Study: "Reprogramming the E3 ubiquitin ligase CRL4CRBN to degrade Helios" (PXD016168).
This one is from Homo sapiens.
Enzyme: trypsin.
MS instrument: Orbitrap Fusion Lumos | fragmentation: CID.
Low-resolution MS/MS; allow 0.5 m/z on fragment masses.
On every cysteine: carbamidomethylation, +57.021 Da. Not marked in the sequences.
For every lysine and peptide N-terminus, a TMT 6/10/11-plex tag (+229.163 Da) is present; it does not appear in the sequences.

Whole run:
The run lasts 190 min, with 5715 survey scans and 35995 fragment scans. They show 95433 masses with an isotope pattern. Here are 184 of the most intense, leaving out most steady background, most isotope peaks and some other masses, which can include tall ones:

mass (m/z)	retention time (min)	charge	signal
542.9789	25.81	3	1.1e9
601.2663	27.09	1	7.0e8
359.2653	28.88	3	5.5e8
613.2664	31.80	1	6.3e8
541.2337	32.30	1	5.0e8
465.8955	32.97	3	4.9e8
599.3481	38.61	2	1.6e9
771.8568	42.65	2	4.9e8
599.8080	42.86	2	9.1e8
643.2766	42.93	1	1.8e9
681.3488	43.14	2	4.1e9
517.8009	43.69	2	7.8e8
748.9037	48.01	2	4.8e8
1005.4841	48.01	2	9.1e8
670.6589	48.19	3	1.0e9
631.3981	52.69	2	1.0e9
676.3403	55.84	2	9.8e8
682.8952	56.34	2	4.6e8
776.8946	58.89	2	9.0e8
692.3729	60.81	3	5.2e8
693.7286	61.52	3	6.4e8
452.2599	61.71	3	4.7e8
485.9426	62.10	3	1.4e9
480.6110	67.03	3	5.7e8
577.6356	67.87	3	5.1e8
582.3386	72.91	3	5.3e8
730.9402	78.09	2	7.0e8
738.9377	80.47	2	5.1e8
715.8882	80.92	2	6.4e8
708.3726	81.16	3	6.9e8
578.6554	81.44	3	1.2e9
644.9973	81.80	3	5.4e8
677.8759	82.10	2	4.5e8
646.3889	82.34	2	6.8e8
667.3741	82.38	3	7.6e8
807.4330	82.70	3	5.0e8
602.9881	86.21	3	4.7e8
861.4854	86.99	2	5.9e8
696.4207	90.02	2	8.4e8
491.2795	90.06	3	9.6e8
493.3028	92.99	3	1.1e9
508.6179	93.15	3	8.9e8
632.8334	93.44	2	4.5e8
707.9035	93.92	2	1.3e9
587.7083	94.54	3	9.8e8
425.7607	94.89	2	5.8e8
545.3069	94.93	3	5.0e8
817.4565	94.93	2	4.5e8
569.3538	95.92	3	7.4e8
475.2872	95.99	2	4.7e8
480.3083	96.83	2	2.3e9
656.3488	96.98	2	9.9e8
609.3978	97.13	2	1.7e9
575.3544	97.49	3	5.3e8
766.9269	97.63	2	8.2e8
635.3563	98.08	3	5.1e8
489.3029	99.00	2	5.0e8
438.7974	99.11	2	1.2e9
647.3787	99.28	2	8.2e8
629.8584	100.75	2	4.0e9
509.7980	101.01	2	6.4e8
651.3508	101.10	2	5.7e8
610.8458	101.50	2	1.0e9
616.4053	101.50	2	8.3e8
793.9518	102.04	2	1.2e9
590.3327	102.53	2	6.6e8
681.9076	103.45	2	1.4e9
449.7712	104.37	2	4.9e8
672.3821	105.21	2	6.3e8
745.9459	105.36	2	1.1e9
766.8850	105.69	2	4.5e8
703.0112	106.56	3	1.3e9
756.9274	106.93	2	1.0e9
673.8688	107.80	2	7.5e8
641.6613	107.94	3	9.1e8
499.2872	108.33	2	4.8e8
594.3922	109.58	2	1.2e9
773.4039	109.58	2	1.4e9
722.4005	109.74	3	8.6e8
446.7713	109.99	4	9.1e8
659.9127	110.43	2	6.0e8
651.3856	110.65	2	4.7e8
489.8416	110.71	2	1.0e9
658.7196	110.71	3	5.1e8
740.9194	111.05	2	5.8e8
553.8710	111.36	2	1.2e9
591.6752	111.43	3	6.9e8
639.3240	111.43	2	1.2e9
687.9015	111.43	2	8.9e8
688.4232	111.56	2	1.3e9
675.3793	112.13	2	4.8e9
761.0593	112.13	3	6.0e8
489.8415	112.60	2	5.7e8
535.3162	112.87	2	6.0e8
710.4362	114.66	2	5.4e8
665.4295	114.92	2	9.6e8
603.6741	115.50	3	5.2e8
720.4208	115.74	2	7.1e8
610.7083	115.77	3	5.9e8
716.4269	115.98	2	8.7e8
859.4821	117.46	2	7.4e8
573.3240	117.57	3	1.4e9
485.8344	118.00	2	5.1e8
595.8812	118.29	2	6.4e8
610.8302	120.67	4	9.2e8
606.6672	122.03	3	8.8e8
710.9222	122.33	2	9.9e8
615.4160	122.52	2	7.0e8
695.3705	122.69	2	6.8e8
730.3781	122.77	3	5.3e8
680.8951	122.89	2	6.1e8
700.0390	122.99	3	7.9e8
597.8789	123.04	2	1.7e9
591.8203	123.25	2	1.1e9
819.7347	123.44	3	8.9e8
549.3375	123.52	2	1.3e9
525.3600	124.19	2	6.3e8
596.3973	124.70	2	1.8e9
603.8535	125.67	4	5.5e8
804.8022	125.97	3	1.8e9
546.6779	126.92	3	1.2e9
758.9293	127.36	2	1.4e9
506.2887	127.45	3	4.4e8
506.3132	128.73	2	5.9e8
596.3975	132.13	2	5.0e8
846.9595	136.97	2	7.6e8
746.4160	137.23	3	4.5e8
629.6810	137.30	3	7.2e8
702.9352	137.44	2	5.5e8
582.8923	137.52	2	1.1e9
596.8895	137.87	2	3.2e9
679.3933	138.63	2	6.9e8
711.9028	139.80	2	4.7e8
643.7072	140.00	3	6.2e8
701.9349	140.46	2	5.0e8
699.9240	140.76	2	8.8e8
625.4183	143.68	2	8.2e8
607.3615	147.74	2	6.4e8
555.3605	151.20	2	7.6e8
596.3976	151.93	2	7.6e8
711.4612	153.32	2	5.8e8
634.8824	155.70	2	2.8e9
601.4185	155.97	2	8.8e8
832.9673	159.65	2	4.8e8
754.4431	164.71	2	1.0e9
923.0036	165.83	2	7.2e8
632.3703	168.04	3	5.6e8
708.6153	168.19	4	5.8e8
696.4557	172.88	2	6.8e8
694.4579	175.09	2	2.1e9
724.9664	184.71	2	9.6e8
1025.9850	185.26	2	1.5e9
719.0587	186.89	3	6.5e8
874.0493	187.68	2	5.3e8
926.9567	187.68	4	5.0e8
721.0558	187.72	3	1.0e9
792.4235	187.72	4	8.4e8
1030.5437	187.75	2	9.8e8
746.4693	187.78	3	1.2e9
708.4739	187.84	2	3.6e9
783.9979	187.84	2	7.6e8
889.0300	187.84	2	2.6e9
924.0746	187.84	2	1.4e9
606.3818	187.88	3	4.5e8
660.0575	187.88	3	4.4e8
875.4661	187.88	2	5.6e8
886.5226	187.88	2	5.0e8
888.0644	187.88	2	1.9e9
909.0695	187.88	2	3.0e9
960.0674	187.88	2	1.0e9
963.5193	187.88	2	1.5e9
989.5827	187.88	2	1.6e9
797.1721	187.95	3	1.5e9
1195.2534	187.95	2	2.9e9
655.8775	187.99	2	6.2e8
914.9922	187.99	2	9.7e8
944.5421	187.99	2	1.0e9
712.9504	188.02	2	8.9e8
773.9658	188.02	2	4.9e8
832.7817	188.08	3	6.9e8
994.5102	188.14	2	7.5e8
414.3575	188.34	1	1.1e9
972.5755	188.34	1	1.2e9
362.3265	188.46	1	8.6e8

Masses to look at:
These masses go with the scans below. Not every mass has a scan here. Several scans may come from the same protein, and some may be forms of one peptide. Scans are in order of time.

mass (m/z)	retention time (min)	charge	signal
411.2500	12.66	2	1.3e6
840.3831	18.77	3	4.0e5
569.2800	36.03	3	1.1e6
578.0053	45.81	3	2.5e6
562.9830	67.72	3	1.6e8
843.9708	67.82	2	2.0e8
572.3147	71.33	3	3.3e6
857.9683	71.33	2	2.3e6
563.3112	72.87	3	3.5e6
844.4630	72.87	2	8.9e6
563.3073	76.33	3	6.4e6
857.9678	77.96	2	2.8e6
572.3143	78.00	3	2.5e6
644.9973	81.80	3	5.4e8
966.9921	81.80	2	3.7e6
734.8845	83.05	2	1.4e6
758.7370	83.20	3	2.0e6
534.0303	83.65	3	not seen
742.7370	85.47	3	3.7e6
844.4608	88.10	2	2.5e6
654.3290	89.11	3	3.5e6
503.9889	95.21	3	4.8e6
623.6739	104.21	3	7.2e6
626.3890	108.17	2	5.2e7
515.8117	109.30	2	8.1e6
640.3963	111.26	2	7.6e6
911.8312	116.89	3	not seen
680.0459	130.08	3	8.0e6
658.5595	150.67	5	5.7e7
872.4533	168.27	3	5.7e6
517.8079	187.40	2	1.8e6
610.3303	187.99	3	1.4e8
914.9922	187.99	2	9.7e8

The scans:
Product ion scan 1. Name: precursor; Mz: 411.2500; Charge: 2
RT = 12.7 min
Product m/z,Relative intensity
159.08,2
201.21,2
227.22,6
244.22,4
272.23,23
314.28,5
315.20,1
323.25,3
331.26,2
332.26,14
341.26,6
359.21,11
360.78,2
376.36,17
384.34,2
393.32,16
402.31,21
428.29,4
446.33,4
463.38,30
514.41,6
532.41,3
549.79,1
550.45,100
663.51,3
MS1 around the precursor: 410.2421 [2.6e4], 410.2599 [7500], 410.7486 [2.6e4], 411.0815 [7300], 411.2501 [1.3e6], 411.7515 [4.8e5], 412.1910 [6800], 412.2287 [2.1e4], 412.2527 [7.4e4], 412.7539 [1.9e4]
Assignments: no ion series assigned
Candidate sequences: none found

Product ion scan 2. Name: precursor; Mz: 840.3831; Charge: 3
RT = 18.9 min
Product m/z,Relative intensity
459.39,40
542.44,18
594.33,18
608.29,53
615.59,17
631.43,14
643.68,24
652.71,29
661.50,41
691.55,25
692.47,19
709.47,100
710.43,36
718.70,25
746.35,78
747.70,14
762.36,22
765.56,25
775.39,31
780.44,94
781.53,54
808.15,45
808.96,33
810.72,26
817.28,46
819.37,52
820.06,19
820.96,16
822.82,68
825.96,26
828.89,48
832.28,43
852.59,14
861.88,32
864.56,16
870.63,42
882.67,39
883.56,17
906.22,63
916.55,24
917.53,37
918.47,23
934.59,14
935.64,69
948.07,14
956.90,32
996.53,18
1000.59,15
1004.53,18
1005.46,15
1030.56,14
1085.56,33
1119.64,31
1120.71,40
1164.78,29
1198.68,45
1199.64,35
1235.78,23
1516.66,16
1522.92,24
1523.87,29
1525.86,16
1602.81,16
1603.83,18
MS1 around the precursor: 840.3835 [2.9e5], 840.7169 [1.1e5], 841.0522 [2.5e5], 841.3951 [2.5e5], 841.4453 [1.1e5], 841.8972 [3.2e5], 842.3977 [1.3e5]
Assignments: 608.29: y6+, 709.47: y7+, 780.44: y8+, 917.53: y9+, 459.39: y9++, 1004.53: y10+, 1119.64: y11+, 661.50: y13++, 1523.87: y15+, 762.36: y15++, 819.37: y16++, 882.67: b6+, 996.53: b7+, 542.44: b8++, 1198.68: b9+, 1602.81: b13+, 870.63: b14++, 906.22: b15++, 956.90: b16++, 864.56: b6-H2O+, 1120.71: b20-H2O++, 710.43: y7+ M+1, 781.53: y8+ M+1, 883.56: b6+ M+1, 918.47: y9+ M+1, 1199.64: b9+ M+1, 1603.83: b13+ M+1
Candidate sequences:
1. YSISSDNSDTTDSHATSTSASR	highly likely

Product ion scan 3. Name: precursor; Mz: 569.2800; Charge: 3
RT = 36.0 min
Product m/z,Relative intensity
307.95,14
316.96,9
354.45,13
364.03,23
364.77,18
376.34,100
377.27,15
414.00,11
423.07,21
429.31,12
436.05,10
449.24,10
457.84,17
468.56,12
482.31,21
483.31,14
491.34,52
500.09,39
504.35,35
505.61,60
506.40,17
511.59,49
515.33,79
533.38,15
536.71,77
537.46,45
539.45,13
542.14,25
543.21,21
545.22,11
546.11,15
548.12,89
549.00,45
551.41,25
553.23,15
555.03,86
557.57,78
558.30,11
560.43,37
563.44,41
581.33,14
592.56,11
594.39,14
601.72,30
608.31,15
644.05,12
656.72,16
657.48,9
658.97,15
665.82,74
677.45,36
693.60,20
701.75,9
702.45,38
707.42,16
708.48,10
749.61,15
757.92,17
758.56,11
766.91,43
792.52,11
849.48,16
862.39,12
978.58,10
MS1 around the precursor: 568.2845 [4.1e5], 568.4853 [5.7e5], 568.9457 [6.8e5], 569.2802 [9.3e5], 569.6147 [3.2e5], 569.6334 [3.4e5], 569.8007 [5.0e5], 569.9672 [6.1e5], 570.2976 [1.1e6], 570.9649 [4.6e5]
Assignments: 376.34: y1+, 491.34: y2+, 677.45: y3+, 792.52: y4+, 849.48: y5+, 978.58: y6+, 482.31: b2+, 581.33: b3+, 364.77: b4++, 429.31: b5++, 457.84: b6++, 515.33: b7++, 608.31: b8++, 665.82: b9++, 377.27: y1+ M+1
Candidate sequences:
1. N(deam)HVM(ox)EGDWDK	almost certain

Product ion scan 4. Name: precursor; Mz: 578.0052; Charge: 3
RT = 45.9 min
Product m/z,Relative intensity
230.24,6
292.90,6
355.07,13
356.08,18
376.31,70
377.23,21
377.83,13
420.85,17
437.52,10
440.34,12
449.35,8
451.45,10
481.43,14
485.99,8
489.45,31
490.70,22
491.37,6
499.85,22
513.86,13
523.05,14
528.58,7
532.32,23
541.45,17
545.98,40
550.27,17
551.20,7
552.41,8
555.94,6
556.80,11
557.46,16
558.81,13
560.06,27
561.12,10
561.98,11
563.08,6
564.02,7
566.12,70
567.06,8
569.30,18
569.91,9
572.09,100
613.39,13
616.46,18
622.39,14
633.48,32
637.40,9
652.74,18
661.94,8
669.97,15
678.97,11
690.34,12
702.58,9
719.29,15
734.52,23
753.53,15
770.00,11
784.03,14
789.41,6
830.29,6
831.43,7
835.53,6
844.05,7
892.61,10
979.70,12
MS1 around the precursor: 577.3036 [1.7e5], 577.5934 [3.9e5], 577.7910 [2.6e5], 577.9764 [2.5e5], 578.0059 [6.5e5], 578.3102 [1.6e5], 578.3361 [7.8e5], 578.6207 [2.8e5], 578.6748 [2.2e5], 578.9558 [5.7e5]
Assignments: 376.31: y1+, 489.45: y2+, 633.48: y4+, 734.52: y5+, 835.53: y6+, 892.61: y7+, 979.70: y8+, 558.81: y9++, 616.46: b4+, 753.53: b5+, 420.85: b6++, 449.35: b7++, 499.85: b8++, 622.39: b11++, 678.97: b12++, 440.34: b7-H2O++, 541.45: b9-H2O++, 569.91: b10-H2O++, 613.39: b11-H2O++, 669.97: b12-H2O++, 572.09: precursor-H2O+++, 377.23: y1+ M+1
Candidate sequences:
1. SLSVHSGTTGSLK	almost certain

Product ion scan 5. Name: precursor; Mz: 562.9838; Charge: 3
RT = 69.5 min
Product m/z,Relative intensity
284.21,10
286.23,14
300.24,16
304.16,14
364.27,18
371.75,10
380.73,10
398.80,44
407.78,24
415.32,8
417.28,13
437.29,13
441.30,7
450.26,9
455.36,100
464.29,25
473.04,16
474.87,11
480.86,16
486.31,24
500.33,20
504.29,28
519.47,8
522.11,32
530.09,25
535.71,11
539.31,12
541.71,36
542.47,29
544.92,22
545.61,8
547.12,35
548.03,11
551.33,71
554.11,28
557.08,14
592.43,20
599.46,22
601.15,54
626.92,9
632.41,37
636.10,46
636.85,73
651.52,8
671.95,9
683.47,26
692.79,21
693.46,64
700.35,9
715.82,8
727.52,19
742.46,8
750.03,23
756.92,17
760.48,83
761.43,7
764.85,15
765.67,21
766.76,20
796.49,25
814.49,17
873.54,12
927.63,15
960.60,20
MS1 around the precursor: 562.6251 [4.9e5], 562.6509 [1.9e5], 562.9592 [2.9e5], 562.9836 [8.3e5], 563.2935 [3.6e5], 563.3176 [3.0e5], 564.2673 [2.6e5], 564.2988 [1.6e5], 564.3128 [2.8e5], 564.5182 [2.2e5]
Assignments: 304.16: y2+, 417.28: y3+, 504.29: y4+, 632.41: y5+, 760.48: y6+, 380.73: y6++, 873.54: y7+, 437.29: y7++, 960.60: y8+, 480.86: y8++, 544.92: y9++, 601.15: y10++, 486.31: b2+, 599.46: b3+, 727.52: b4+, 814.49: b5+, 927.63: b6+, 464.29: b6++, 636.10: b9++, 756.92: b11++, 286.23: y2-H2O+, 796.49: b5-H2O+, 455.36: b6-H2O++, 519.47: b7-H2O++, 592.43: b8++ or y10-H2O++, 557.08: precursor-H2O+++, 761.43: y6+ M+1
Candidate sequences:
1. QQIQSIQQSIER	almost certain

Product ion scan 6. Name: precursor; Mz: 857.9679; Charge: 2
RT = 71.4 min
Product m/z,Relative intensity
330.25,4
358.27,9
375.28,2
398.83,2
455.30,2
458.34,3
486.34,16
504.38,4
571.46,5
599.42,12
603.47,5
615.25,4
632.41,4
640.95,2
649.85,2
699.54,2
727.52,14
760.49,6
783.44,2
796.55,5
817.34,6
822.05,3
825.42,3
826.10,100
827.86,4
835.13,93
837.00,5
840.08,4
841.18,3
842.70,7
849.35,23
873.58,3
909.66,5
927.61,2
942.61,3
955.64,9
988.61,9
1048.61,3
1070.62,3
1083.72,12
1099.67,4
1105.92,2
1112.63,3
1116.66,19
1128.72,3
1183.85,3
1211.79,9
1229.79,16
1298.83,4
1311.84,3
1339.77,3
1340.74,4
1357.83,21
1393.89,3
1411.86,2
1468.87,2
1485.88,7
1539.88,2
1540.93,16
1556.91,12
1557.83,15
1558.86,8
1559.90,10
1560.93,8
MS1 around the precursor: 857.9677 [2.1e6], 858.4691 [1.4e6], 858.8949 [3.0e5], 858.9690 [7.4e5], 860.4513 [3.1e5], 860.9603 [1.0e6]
Against scan 5, the neutral mass is about 27.99 Da heavier. The peaks in common include that scan's b2+, b3+, b4+, y4+, y5+, y6+ and y7+. Moved by the same mass: that scan's b6+ to 955.64, y8+ to 988.61.
Assignments: 504.38: y4+, 632.41: y5+, 760.49: y6+, 873.58: y7+, 988.61: y8+, 1116.66: y9+, 1229.79: y10+, 1357.83: y11+, 358.27: b1+, 486.34: b2+, 599.42: b3+, 727.52: b4+, 955.64: b6+, 1083.72: b7+, 1211.79: b8+, 1298.83: b9+, 1411.86: b10+, 1540.93: b11+, 1099.67: y9-NH3+, 1339.77: y11-H2O+, 1340.74: y11-NH3+, 825.42: b5-NH3+, 1393.89: b10-H2O+, 330.25: a1+, 458.34: a2+, 571.46: a3+, 699.54: a4+, 927.61: a6+, 1183.85: a8+, 849.35: precursor-H2O++
Candidate sequences:
1. QQIQS(fo)IQQSIER	highly likely

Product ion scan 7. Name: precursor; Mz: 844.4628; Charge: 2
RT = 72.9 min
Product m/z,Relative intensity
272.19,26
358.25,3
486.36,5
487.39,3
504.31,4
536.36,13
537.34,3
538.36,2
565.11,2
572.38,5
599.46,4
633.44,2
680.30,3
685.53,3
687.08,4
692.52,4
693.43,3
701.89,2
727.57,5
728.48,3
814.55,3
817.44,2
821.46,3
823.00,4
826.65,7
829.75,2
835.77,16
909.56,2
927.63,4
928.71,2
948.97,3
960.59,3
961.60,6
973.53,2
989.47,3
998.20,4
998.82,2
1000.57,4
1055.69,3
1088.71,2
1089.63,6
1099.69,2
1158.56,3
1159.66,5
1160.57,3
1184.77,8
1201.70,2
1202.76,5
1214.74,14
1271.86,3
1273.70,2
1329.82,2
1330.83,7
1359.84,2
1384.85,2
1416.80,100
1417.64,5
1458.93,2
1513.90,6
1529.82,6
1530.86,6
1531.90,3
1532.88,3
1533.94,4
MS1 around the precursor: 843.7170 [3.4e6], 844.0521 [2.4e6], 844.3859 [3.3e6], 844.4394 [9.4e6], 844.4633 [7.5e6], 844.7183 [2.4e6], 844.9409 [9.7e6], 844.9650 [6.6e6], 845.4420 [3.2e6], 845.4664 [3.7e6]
Relative to scan 5, the neutral mass is about 0.98 Da heavier. Recurring here: scan 5's b3+, b4+, b5+, b6+ and y4+.
Assignments: 504.31: y4+, 633.44: y5+, 961.60: y8+, 1089.63: y9+, 1202.76: y10+, 1330.83: y11+, 358.25: b1+, 599.46: b3+, 727.57: b4+, 814.55: b5+, 927.63: b6+, 1055.69: b7+, 1271.86: b9+, 1384.85: b10+, 1513.90: b11+, 536.36: y9-H2O++, 909.56: b6-H2O+, 835.77: precursor-H2O++, 928.71: b6+ M+1
Candidate sequences:
1. QQIQSIQQ(deam)SIER	almost certain

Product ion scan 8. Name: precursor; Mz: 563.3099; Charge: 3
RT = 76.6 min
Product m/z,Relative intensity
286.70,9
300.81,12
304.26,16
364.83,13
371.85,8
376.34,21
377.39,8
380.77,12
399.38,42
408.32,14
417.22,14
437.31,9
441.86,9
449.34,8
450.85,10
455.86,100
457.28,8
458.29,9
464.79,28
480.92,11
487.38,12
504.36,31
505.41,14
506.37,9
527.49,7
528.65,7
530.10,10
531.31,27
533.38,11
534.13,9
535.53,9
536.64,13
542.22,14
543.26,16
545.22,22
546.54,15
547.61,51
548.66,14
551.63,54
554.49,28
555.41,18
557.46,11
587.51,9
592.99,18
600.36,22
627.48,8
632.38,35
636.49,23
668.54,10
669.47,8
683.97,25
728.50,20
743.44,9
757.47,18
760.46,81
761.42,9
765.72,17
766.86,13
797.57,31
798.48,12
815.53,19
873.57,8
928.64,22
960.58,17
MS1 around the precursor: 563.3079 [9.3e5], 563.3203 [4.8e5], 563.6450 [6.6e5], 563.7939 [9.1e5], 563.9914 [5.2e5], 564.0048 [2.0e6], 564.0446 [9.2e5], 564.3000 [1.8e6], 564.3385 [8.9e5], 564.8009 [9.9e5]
Against scan 5, the neutral mass is about 0.98 Da heavier. The peaks in common include that scan's y4+, y5+, y6+, y6++, y7+, y7++, y8+ and y8++.
Assignments: 304.26: y2+, 417.22: y3+, 504.36: y4+, 632.38: y5+, 760.46: y6+, 380.77: y6++, 873.57: y7+, 437.31: y7++, 960.58: y8+, 480.92: y8++, 487.38: b2+, 600.36: b3+, 728.50: b4+, 815.53: b5+, 928.64: b6+, 464.79: b6++, 636.49: b9++, 757.47: b11++, 371.85: y6-H2O++, 797.57: b5-H2O+, 455.86: b6-H2O++, 627.48: b9-H2O++, 557.46: precursor-H2O+++, 761.42: y6+ M+1
Candidate sequences:
1. Q(deam)QIQSIQQSIER	about even
2. QQ(deam)IQSIQQSIER	less likely
Localization is not certain.

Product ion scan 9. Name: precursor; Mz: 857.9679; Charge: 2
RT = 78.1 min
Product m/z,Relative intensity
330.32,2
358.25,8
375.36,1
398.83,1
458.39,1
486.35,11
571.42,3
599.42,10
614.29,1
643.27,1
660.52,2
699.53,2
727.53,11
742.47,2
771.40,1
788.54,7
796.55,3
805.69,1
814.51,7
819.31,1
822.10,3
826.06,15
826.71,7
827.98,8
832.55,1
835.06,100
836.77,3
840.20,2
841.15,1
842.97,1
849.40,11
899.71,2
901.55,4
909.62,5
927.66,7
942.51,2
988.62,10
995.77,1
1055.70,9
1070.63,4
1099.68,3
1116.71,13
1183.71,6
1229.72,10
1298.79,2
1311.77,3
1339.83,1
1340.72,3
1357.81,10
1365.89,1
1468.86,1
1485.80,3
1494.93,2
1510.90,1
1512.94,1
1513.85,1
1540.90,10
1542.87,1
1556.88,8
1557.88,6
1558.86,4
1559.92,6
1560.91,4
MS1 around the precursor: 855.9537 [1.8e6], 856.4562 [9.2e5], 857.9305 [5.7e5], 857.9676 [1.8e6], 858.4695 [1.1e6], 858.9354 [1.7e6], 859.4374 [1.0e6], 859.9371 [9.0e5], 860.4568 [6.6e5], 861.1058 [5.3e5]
The same precursor as scan 6, but 7 min later. A modification may sit on another residue here, which would move the fragments between the two sites. The peaks in common include scan 6's b3+, b4+, b9+, b11+, y8+, y9+, y10+ and y11+.
Assignments: 788.54: y6+, 901.55: y7+, 988.62: y8+, 1116.71: y9+, 1229.72: y10+, 1357.81: y11+, 358.25: b1+, 486.35: b2+, 599.42: b3+, 727.53: b4+, 814.51: b5+, 927.66: b6+, 1055.70: b7+, 1183.71: b8+, 1298.79: b9+, 1540.90: b11+, 1099.68: y9-NH3+, 1340.72: y11-NH3+, 796.55: b5-H2O+, 909.62: b6-H2O+, 330.32: a1+, 458.39: a2+, 571.42: a3+, 699.53: a4+
Candidate sequences:
1. QQIQSIQQS(fo)IER	highly likely

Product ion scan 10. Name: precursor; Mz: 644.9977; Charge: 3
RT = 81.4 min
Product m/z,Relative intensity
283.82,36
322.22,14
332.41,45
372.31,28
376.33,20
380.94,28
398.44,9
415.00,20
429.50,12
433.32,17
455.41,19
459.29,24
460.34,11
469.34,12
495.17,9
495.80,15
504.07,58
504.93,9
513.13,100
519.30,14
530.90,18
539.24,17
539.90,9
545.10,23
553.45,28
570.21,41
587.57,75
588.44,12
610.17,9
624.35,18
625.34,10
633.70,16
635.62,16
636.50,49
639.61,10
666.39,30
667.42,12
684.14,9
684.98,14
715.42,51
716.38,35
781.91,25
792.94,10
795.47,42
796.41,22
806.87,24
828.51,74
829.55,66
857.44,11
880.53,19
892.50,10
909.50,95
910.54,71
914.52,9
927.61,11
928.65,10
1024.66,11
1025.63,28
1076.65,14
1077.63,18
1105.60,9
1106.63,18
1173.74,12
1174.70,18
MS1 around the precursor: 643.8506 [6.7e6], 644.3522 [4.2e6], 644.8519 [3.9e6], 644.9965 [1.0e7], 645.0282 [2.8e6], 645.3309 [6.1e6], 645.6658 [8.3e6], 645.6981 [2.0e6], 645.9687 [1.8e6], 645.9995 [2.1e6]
Assignments: 322.22: y2+, 459.29: y3+, 715.42: y5+, 828.51: y6+, 415.00: y6++, 927.61: y7+, 1024.66: y8+, 513.13: y8++, 570.21: y9++, 519.30: b3+, 666.39: b4+, 795.47: b5+, 909.50: b6+, 504.07: b7++, 1105.60: b8+, 553.45: b8++, 610.17: b9++, 667.42: b4+ M+1, 796.41: b5+ M+1
Candidate sequences:
1. SDSFENPVLQQHFR	almost certain

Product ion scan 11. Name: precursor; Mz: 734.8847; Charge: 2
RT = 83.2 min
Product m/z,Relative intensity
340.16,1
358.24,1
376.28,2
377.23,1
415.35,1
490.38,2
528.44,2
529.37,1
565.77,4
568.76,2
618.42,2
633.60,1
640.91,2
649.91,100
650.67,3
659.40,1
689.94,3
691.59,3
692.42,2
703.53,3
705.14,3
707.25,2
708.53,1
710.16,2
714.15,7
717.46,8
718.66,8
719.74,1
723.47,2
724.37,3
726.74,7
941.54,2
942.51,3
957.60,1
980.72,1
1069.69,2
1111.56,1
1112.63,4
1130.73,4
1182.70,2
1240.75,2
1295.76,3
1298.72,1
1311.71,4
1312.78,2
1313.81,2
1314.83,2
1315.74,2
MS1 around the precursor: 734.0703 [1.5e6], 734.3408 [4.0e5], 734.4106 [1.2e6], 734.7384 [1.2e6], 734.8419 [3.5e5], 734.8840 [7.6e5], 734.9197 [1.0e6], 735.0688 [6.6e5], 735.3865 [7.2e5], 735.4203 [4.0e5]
Assignments: 528.44: b3+, 691.59: b4+, 692.42: b4+ M+1
Candidate sequences:
1. QGIYCCGLLR	highly likely

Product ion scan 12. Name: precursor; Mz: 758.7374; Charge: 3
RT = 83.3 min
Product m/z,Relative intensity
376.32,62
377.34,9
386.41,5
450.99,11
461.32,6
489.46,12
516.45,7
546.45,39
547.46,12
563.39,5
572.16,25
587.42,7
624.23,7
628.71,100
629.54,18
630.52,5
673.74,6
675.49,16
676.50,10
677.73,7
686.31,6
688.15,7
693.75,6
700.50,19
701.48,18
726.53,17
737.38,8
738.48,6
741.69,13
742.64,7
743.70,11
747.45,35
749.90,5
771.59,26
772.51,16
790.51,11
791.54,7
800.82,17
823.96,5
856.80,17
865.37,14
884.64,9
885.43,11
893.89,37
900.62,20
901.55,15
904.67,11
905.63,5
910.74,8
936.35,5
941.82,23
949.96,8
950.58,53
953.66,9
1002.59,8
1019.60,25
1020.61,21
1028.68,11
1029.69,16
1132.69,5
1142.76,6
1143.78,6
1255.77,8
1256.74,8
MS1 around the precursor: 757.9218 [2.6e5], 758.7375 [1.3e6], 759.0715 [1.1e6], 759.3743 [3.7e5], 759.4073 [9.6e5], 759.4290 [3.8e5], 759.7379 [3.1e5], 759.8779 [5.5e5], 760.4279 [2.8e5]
Assignments: 376.32: y1+, 489.46: y2+, 546.45: y3+, 675.49: y4+, 790.51: y5+, 904.67: y6+, 1019.60: y7+, 1132.69: y8+, 688.15: y10++, 516.45: b3+, 700.50: b5+, 771.59: b6+, 900.62: b7+, 450.99: b7++, 1028.68: b8+, 1142.76: b9+, 572.16: b9++, 1255.77: b10+, 628.71: b10++, 893.89: b15++, 949.96: b16++, 1002.59: y7-NH3+, 884.64: b15-H2O++, 377.34: y1+ M+1, 547.46: y3+ M+1, 901.55: b7+ M+1, 905.63: y6+ M+1
Candidate sequences:
1. ASQIAAEQNLDNDEGLK	almost certain

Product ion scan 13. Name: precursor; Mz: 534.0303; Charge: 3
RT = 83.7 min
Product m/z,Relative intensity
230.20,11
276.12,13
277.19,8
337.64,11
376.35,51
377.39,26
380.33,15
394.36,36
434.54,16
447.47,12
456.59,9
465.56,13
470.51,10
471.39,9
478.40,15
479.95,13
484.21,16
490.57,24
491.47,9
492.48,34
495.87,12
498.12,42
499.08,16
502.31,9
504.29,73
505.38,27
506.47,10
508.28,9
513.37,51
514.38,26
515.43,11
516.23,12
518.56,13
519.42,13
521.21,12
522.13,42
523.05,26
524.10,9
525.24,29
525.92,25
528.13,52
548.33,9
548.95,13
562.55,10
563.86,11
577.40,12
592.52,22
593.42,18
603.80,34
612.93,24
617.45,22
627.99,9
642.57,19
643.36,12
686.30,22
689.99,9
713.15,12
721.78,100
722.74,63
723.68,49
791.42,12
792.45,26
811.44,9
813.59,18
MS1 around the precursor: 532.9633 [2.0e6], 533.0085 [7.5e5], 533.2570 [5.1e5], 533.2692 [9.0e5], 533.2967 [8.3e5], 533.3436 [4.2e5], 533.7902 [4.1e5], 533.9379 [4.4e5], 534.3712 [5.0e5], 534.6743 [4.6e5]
Assignments: 376.35: y1+, 504.29: y2+, 617.45: y3+, 813.59: y5+, 642.57: y7++, 394.36: b3++, 492.48: b5++, 548.95: b6++, 612.93: b7++, 528.13: precursor-H2O+++, 505.38: y2+ M+1
Candidate sequences:
1. SKLPVLQK	almost certain

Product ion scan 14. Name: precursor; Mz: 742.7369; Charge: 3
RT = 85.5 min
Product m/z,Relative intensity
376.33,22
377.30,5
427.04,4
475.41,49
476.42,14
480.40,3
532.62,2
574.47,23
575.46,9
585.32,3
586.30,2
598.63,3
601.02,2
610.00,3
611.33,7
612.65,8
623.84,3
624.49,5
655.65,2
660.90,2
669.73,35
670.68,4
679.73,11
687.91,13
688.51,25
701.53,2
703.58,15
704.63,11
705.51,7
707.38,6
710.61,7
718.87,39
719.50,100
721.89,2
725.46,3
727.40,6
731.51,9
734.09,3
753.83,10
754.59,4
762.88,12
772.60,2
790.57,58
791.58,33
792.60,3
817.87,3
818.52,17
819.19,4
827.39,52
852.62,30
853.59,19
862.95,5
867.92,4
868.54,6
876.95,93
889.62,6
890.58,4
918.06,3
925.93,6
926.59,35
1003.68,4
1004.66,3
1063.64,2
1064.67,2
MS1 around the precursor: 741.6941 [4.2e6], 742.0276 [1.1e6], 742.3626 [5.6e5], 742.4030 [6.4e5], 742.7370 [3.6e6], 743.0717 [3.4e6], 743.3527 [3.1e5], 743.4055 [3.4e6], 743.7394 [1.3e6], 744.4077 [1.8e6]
Assignments: 376.33: y1+, 475.41: y2+, 574.47: y3+, 703.58: y4+, 790.57: y5+, 889.62: y6+, 1003.68: y7+, 687.91: y10++, 480.40: b2+, 624.49: b4+, 852.62: b6+, 1063.64: b8+, 612.65: b9++, 669.73: b10++, 718.87: b11++, 827.39: b13++, 377.30: y1+ M+1, 476.42: y2+ M+1, 575.46: y3+ M+1, 791.58: y5+ M+1, 853.59: b6+ M+1, 890.58: y6+ M+1, 1064.67: b8+ M+1
Candidate sequences:
1. HIGSIDPNCNVSEVVK	almost certain

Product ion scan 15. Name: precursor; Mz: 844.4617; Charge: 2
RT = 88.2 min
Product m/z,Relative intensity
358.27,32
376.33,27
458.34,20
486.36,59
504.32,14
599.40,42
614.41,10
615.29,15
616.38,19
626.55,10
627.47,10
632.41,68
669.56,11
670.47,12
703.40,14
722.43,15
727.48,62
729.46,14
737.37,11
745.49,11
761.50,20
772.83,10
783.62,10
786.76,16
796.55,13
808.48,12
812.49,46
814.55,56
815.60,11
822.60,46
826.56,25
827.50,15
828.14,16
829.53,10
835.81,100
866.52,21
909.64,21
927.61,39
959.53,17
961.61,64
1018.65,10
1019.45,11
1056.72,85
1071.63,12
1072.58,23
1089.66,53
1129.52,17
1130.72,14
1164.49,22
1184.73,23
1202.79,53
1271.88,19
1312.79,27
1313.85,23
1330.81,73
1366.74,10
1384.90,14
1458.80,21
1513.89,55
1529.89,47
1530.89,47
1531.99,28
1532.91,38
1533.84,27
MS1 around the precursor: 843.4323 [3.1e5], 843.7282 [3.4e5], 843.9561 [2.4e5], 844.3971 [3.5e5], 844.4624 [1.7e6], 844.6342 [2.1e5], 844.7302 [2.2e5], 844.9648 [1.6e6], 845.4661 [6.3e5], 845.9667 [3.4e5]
Same precursor as scan 7, but 15 min later. A modification may sit on another residue here, which would move the fragments between the two sites. Recurring here: scan 7's b9+, b10+, b11+, y4+, y8+, y9+, y10+ and y11+.
Assignments: 504.32: y4+, 632.41: y5+, 761.50: y6+, 961.61: y8+, 1089.66: y9+, 1202.79: y10+, 1330.81: y11+, 358.27: b1+, 486.36: b2+, 599.40: b3+, 727.48: b4+, 814.55: b5+, 927.61: b6+, 1056.72: b7+, 1184.73: b8+, 1271.88: b9+, 1384.90: b10+, 1513.89: b11+, 614.41: y5-H2O+, 615.29: y5-NH3+, 1071.63: y9-H2O+, 1072.58: y9-NH3+, 1312.79: y11-H2O+, 796.55: b5-H2O+, 909.64: b6-H2O+, 1366.74: b10-H2O+, 458.34: a2+, 835.81: precursor-H2O++, 815.60: b5+ M+1, 1313.85: y11-H2O+ M+1
Candidate sequences:
1. QQIQSIQ(deam)QSIER	almost certain

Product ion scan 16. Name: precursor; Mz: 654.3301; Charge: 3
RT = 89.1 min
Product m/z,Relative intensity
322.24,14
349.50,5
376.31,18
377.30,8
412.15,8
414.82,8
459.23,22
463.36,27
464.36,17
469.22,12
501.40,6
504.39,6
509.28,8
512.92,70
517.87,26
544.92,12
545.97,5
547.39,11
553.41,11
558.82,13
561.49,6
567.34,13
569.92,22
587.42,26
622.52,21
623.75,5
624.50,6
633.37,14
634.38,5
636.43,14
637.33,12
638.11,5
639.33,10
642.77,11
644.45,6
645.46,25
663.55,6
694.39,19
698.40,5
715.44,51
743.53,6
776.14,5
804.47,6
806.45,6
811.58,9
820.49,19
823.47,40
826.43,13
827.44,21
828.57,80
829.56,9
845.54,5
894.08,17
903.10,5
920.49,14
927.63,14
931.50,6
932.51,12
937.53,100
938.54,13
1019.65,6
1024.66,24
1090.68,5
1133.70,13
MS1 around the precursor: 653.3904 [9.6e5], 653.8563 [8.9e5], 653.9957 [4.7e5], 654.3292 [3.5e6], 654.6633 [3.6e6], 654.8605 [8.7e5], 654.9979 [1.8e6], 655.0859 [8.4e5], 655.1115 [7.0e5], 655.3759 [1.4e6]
Assignments: 322.24: y2+, 459.23: y3+, 587.42: y4+, 715.44: y5+, 828.57: y6+, 414.82: y6++, 927.63: y7+, 1024.66: y8+, 512.92: y8++, 569.92: y9++, 547.39: b3+, 694.39: b4+, 823.47: b5+, 937.53: b6+, 517.87: b7++, 1133.70: b8+, 567.34: b8++, 820.49: b12++, 894.08: b13++, 698.40: y5-NH3+, 920.49: b6-NH3+, 811.58: b12-H2O++ or y6-NH3+, 829.56: y6+ M+1, 938.54: b6+ M+1
Candidate sequences:
1. SDS(fo)FENPVLQQHFR	about even
2. S(fo)DSFENPVLQQHFR	about even
Localization is not certain.

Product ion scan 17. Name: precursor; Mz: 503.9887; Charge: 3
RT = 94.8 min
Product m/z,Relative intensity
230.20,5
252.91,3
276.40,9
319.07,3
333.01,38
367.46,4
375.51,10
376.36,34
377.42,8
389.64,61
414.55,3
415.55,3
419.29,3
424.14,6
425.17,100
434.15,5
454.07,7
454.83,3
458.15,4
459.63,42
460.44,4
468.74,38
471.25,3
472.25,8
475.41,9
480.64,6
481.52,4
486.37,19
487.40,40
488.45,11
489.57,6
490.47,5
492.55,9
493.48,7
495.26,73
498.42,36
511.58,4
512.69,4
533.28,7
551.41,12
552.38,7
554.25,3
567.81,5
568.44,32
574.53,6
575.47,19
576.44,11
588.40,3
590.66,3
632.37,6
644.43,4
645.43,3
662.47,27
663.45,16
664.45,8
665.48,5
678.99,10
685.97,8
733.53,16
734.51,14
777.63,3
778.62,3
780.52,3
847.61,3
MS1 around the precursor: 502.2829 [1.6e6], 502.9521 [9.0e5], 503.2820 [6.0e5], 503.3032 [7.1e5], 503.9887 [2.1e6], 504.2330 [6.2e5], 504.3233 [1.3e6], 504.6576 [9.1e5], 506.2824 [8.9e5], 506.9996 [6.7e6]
Assignments: 376.36: y1+, 575.47: y3+, 662.47: y4+, 733.53: y5+, 367.46: y5++, 551.41: b3+, 276.40: b3++, 333.01: b4++, 777.63: b5+, 389.64: b5++, 425.17: b6++, 468.74: b7++, 486.37: y2-H2O+, 487.40: y2-NH3+, 644.43: y4-H2O+, 498.42: precursor-H2O+++, 377.42: y1+ M+1, 488.45: y2-NH3+ M+1
Candidate sequences:
1. LAHLLASAQK	almost certain

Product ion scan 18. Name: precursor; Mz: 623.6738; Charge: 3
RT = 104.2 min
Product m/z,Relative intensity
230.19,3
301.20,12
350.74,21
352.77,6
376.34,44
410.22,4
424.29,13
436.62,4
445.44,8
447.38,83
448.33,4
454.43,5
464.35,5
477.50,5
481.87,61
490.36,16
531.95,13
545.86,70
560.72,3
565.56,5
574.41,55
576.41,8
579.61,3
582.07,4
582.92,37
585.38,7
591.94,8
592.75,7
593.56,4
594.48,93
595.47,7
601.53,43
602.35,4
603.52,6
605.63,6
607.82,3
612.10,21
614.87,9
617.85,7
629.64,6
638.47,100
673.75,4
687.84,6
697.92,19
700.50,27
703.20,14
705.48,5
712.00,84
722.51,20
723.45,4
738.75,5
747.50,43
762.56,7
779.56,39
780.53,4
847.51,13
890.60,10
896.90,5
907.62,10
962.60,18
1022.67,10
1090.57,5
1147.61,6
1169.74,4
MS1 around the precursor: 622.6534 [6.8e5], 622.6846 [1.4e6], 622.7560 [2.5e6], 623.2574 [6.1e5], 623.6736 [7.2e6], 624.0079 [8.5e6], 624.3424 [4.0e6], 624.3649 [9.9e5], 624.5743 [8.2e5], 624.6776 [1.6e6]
Assignments: 376.34: y1+, 447.38: y2+, 594.48: y3+, 722.51: y4+, 779.56: y5+, 907.62: y6+, 454.43: y6++, 1022.67: y7+, 1169.74: y8+, 585.38: y8++, 464.35: b2+, 601.53: b3+, 301.20: b3++, 700.50: b4+, 350.74: b4++, 847.51: b5+, 424.29: b5++, 962.60: b6+, 481.87: b6++, 1090.57: b7+, 545.86: b7++, 1147.61: b8+, 574.41: b8++, 638.47: b9++, 712.00: b10++, 747.50: b11++, 705.48: y4-NH3+, 762.56: y5-NH3+, 890.60: y6-NH3+, 703.20: b10-H2O++ or y10++, 448.33: y2+ M+1, 595.47: y3+ M+1, 602.35: b3+ M+1, 723.45: y4+ M+1, 780.53: y5+ M+1
Candidate sequences:
1. SFHVFDQGQFAK	almost certain

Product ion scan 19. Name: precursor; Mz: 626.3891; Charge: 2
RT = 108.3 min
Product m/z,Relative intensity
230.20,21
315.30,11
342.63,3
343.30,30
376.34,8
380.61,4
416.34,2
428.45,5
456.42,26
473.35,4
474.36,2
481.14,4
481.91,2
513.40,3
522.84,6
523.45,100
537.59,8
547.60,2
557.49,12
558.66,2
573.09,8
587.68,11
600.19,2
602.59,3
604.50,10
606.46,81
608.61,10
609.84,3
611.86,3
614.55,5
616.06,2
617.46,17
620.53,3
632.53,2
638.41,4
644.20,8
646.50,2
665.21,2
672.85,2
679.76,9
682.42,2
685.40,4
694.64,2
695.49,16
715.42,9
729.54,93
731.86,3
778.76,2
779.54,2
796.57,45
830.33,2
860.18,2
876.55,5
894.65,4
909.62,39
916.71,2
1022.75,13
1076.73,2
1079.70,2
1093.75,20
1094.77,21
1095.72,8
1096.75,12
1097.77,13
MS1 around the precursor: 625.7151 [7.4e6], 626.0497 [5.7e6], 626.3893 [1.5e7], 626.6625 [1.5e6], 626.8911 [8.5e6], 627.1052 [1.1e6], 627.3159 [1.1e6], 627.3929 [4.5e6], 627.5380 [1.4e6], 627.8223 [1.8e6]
Assignments: 376.34: y1+, 523.45: y2+, 638.41: y3+, 695.49: y4+, 796.57: y5+, 909.62: y6+, 343.30: b1+, 456.42: b2+, 557.49: b3+, 614.55: b4+, 729.54: b5+, 876.55: b6+, 620.53: y3-H2O+, 779.54: y5-NH3+, 315.30: a1+, 428.45: a2+, 617.46: precursor-H2O++, 558.66: b3+ M+1
Candidate sequences:
1. LITGDFK	almost certain

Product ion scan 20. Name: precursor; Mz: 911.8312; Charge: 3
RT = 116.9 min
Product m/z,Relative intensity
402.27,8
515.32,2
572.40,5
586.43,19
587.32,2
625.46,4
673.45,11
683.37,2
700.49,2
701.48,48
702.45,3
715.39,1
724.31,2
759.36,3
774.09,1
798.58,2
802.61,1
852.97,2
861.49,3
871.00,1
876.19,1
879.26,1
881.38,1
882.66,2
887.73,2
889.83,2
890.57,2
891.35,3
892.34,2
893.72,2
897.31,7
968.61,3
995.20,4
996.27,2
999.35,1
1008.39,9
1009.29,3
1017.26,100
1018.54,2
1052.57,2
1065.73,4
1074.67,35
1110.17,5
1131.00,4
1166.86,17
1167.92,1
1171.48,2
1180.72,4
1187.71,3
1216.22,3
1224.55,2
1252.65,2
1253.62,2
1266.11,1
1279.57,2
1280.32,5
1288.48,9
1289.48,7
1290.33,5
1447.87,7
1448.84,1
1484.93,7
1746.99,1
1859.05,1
Assignments: 586.43: y5+, 1187.71: y11+, 1484.93: y14+, 968.61: y18++, 1110.17: y21++, 1166.86: y22++, 402.27: b2+, 572.40: b4+, 798.58: b6+, 625.46: b10++, 1447.87: b12+, 1074.67: b19++, 1180.72: b21++, 1216.22: b22++, 1280.32: b23++, 673.45: a5+, 701.48: y6+ or b5+, 1008.39: b18-H2O++ or y19-H2O++, 1017.26: y19++ or b18++, 587.32: y5+ M+1, 1448.84: b12+ M+1
Candidate sequences:
1. GDLGEPPPTRPTVGTNLTDIVAQR	almost certain

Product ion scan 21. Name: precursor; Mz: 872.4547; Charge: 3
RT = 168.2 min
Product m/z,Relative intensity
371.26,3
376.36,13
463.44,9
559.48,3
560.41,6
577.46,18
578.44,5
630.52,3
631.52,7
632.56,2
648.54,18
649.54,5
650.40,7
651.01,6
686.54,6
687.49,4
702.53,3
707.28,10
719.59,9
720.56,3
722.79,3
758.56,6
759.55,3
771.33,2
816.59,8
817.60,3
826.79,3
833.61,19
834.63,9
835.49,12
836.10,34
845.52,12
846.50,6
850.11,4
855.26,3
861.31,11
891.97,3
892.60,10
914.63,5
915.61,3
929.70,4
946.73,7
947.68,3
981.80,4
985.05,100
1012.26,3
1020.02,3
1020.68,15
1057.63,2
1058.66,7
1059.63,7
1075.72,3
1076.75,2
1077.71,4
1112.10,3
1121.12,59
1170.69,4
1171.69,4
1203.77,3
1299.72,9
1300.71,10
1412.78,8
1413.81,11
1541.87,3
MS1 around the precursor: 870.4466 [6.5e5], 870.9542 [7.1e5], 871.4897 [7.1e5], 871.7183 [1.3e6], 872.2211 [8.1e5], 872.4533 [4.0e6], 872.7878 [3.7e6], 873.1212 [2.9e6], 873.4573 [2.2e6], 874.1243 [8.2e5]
Assignments: 376.36: y1+, 463.44: y2+, 577.46: y3+, 648.54: y4+, 719.59: y5+, 833.61: y6+, 946.73: y7+, 1075.72: y8+, 1203.77: y9+, 758.56: b4+, 845.52: b5+, 1057.63: b7+, 1170.69: b8+, 1299.72: b9+, 1412.78: b10+, 707.28: b10++, 835.49: b12++, 891.97: b13++, 1020.02: b16++, 559.48: y3-H2O+, 560.41: y3-NH3+, 630.52: y4-H2O+, 631.52: y4-NH3+, 702.53: y5-NH3+, 816.59: y6-NH3+, 1058.66: y8-NH3+, 578.44: y3+ M+1, 632.56: y4-NH3+ M+1, 649.54: y4+ M+1, 720.56: y5+ M+1, 759.55: b4+ M+1, 817.60: y6-NH3+ M+1, 834.63: y6+ M+1, 846.50: b5+ M+1, 947.68: y7+ M+1, 1076.75: y8+ M+1, 1171.69: b8+ M+1
Candidate sequences:
1. YYMASPDLEIQEINAANSK	almost certain

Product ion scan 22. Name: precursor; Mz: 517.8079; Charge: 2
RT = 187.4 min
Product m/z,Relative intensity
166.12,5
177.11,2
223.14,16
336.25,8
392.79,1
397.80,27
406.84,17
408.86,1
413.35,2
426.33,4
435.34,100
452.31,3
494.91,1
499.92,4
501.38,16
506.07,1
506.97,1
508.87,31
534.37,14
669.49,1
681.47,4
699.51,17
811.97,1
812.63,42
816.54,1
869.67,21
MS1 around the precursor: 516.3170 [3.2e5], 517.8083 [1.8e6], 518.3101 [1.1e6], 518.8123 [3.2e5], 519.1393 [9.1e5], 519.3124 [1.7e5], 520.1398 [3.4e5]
Assignments: 166.12: y1+, 223.14: y2+, 336.25: y3+, 534.37: y5+, 501.38: b3+, 699.51: b5+, 812.63: b6+, 869.67: b7+, 681.47: b5-H2O+, 508.87: precursor-H2O++
Candidate sequences:
1. ASLPTLGF	almost certain

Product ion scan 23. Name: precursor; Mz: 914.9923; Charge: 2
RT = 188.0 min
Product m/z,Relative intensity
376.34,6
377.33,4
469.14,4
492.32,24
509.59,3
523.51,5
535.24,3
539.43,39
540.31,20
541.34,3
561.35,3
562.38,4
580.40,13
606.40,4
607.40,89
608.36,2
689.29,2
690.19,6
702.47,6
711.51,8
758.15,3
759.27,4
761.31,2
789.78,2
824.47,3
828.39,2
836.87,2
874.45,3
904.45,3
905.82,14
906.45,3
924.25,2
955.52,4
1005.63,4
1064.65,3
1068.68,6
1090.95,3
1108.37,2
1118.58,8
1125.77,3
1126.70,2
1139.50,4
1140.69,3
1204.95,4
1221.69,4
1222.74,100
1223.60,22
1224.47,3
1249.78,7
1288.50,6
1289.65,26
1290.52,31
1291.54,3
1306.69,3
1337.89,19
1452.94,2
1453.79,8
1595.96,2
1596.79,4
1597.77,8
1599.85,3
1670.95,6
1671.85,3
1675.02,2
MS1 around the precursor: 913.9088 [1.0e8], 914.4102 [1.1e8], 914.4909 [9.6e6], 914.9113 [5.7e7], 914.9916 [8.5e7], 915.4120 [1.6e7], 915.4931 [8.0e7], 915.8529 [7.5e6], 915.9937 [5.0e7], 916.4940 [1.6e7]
Assignments: 376.34: y1+, 523.51: y2+, 580.40: y3+, 711.51: y4+, 824.47: y5+, 955.52: y6+, 1068.68: y7+, 1125.77: y8+, 1222.74: y9+, 1337.89: y10+, 1452.94: y11+, 377.33: b1+, 492.32: b2+, 607.40: b3+, 761.31: b5+, 874.45: b6+, 1005.63: b7+, 1118.58: b8+, 1249.78: b9+, 1306.69: b10+, 1453.79: b11+, 562.38: y3-H2O+, 1289.65: b10-NH3+, 1221.69: a9+, 905.82: precursor-H2O++, 608.36: b3+ M+1, 1126.70: y8+ M+1, 1223.60: y9+ M+1
Candidate sequences:
1. FDDPGLMLMGFK	almost certain

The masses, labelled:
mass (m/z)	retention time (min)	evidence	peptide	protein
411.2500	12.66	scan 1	unknown	-
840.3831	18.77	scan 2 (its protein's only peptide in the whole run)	YSISSDNSDTTDSHATSTSASR	JADE2 (rests on one peptide)
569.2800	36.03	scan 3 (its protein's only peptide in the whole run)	N(deam)HVM(ox)EGDWDK	WDR26 (rests on one peptide)
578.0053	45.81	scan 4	SLSVHSGTTGSLK	STYX
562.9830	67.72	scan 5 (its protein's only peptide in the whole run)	QQIQSIQQSIER	SNU13 (rests on one peptide)
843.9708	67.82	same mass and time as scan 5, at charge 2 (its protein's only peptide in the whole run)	QQIQSIQQSIER	SNU13 (rests on one peptide)
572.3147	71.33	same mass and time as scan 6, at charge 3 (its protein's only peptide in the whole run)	QQIQS(fo)IQQSIER	SNU13 (rests on one peptide)
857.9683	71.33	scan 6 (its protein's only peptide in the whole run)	QQIQS(fo)IQQSIER	SNU13 (rests on one peptide)
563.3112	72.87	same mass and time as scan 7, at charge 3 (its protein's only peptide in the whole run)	QQIQSIQQ(deam)SIER	SNU13 (rests on one peptide)
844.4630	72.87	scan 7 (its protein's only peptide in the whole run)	QQIQSIQQ(deam)SIER	SNU13 (rests on one peptide)
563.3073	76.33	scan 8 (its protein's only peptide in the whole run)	Q(deam)QIQSIQQSIER (site uncertain)	SNU13 (rests on one peptide)
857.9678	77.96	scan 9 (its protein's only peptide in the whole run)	QQIQSIQQS(fo)IER	SNU13 (rests on one peptide)
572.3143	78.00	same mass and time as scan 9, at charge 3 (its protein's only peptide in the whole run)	QQIQSIQQS(fo)IER	SNU13 (rests on one peptide)
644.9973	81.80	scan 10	SDSFENPVLQQHFR	XRCC6
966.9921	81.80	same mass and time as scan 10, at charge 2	SDSFENPVLQQHFR	XRCC6
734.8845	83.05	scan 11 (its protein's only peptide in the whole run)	QGIYCCGLLR	PGBD5 (rests on one peptide)
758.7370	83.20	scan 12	ASQIAAEQNLDNDEGLK	PDCD6IP
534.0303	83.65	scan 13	SKLPVLQK	STYX
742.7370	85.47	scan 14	HIGSIDPNCNVSEVVK	PDK2
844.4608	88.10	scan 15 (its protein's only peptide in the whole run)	QQIQSIQ(deam)QSIER	SNU13 (rests on one peptide)
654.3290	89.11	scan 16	SDS(fo)FENPVLQQHFR (site uncertain)	XRCC6
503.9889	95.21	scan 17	LAHLLASAQK	GOLGA2
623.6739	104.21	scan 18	SFHVFDQGQFAK	HSF1
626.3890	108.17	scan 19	LITGDFK	TTI1
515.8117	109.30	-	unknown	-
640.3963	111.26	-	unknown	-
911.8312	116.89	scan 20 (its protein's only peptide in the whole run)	GDLGEPPPTRPTVGTNLTDIVAQR	ARL16 (rests on one peptide)
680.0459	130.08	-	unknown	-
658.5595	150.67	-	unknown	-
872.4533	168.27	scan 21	YYMASPDLEIQEINAANSK	PDK2
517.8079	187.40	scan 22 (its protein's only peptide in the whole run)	ASLPTLGF	ADSL (rests on one peptide)
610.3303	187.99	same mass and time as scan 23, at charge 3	FDDPGLMLMGFK	XRCC6
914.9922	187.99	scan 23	FDDPGLMLMGFK	XRCC6

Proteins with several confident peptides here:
- Scans 4 and 13: 2 peptides of Serine/threonine/tyrosine-interacting protein (STYX, Q8WUJ0). These scans cover residues 47-54 and 191-203 of its 223 residues.
- Scans 10, 16 and 23: 2 peptides of X-ray repair cross-complementing protein 6 (XRCC6, P12956). These scans cover residues 340-351 and 475-488 of its 609 residues.
- Scans 14 and 21: 2 peptides of [Pyruvate dehydrogenase (acetyl-transferring)] kinase isozyme 2, mitochondrial (PDK2, Q15119). These scans cover residues 187-202 and 215-233 of its 407 residues.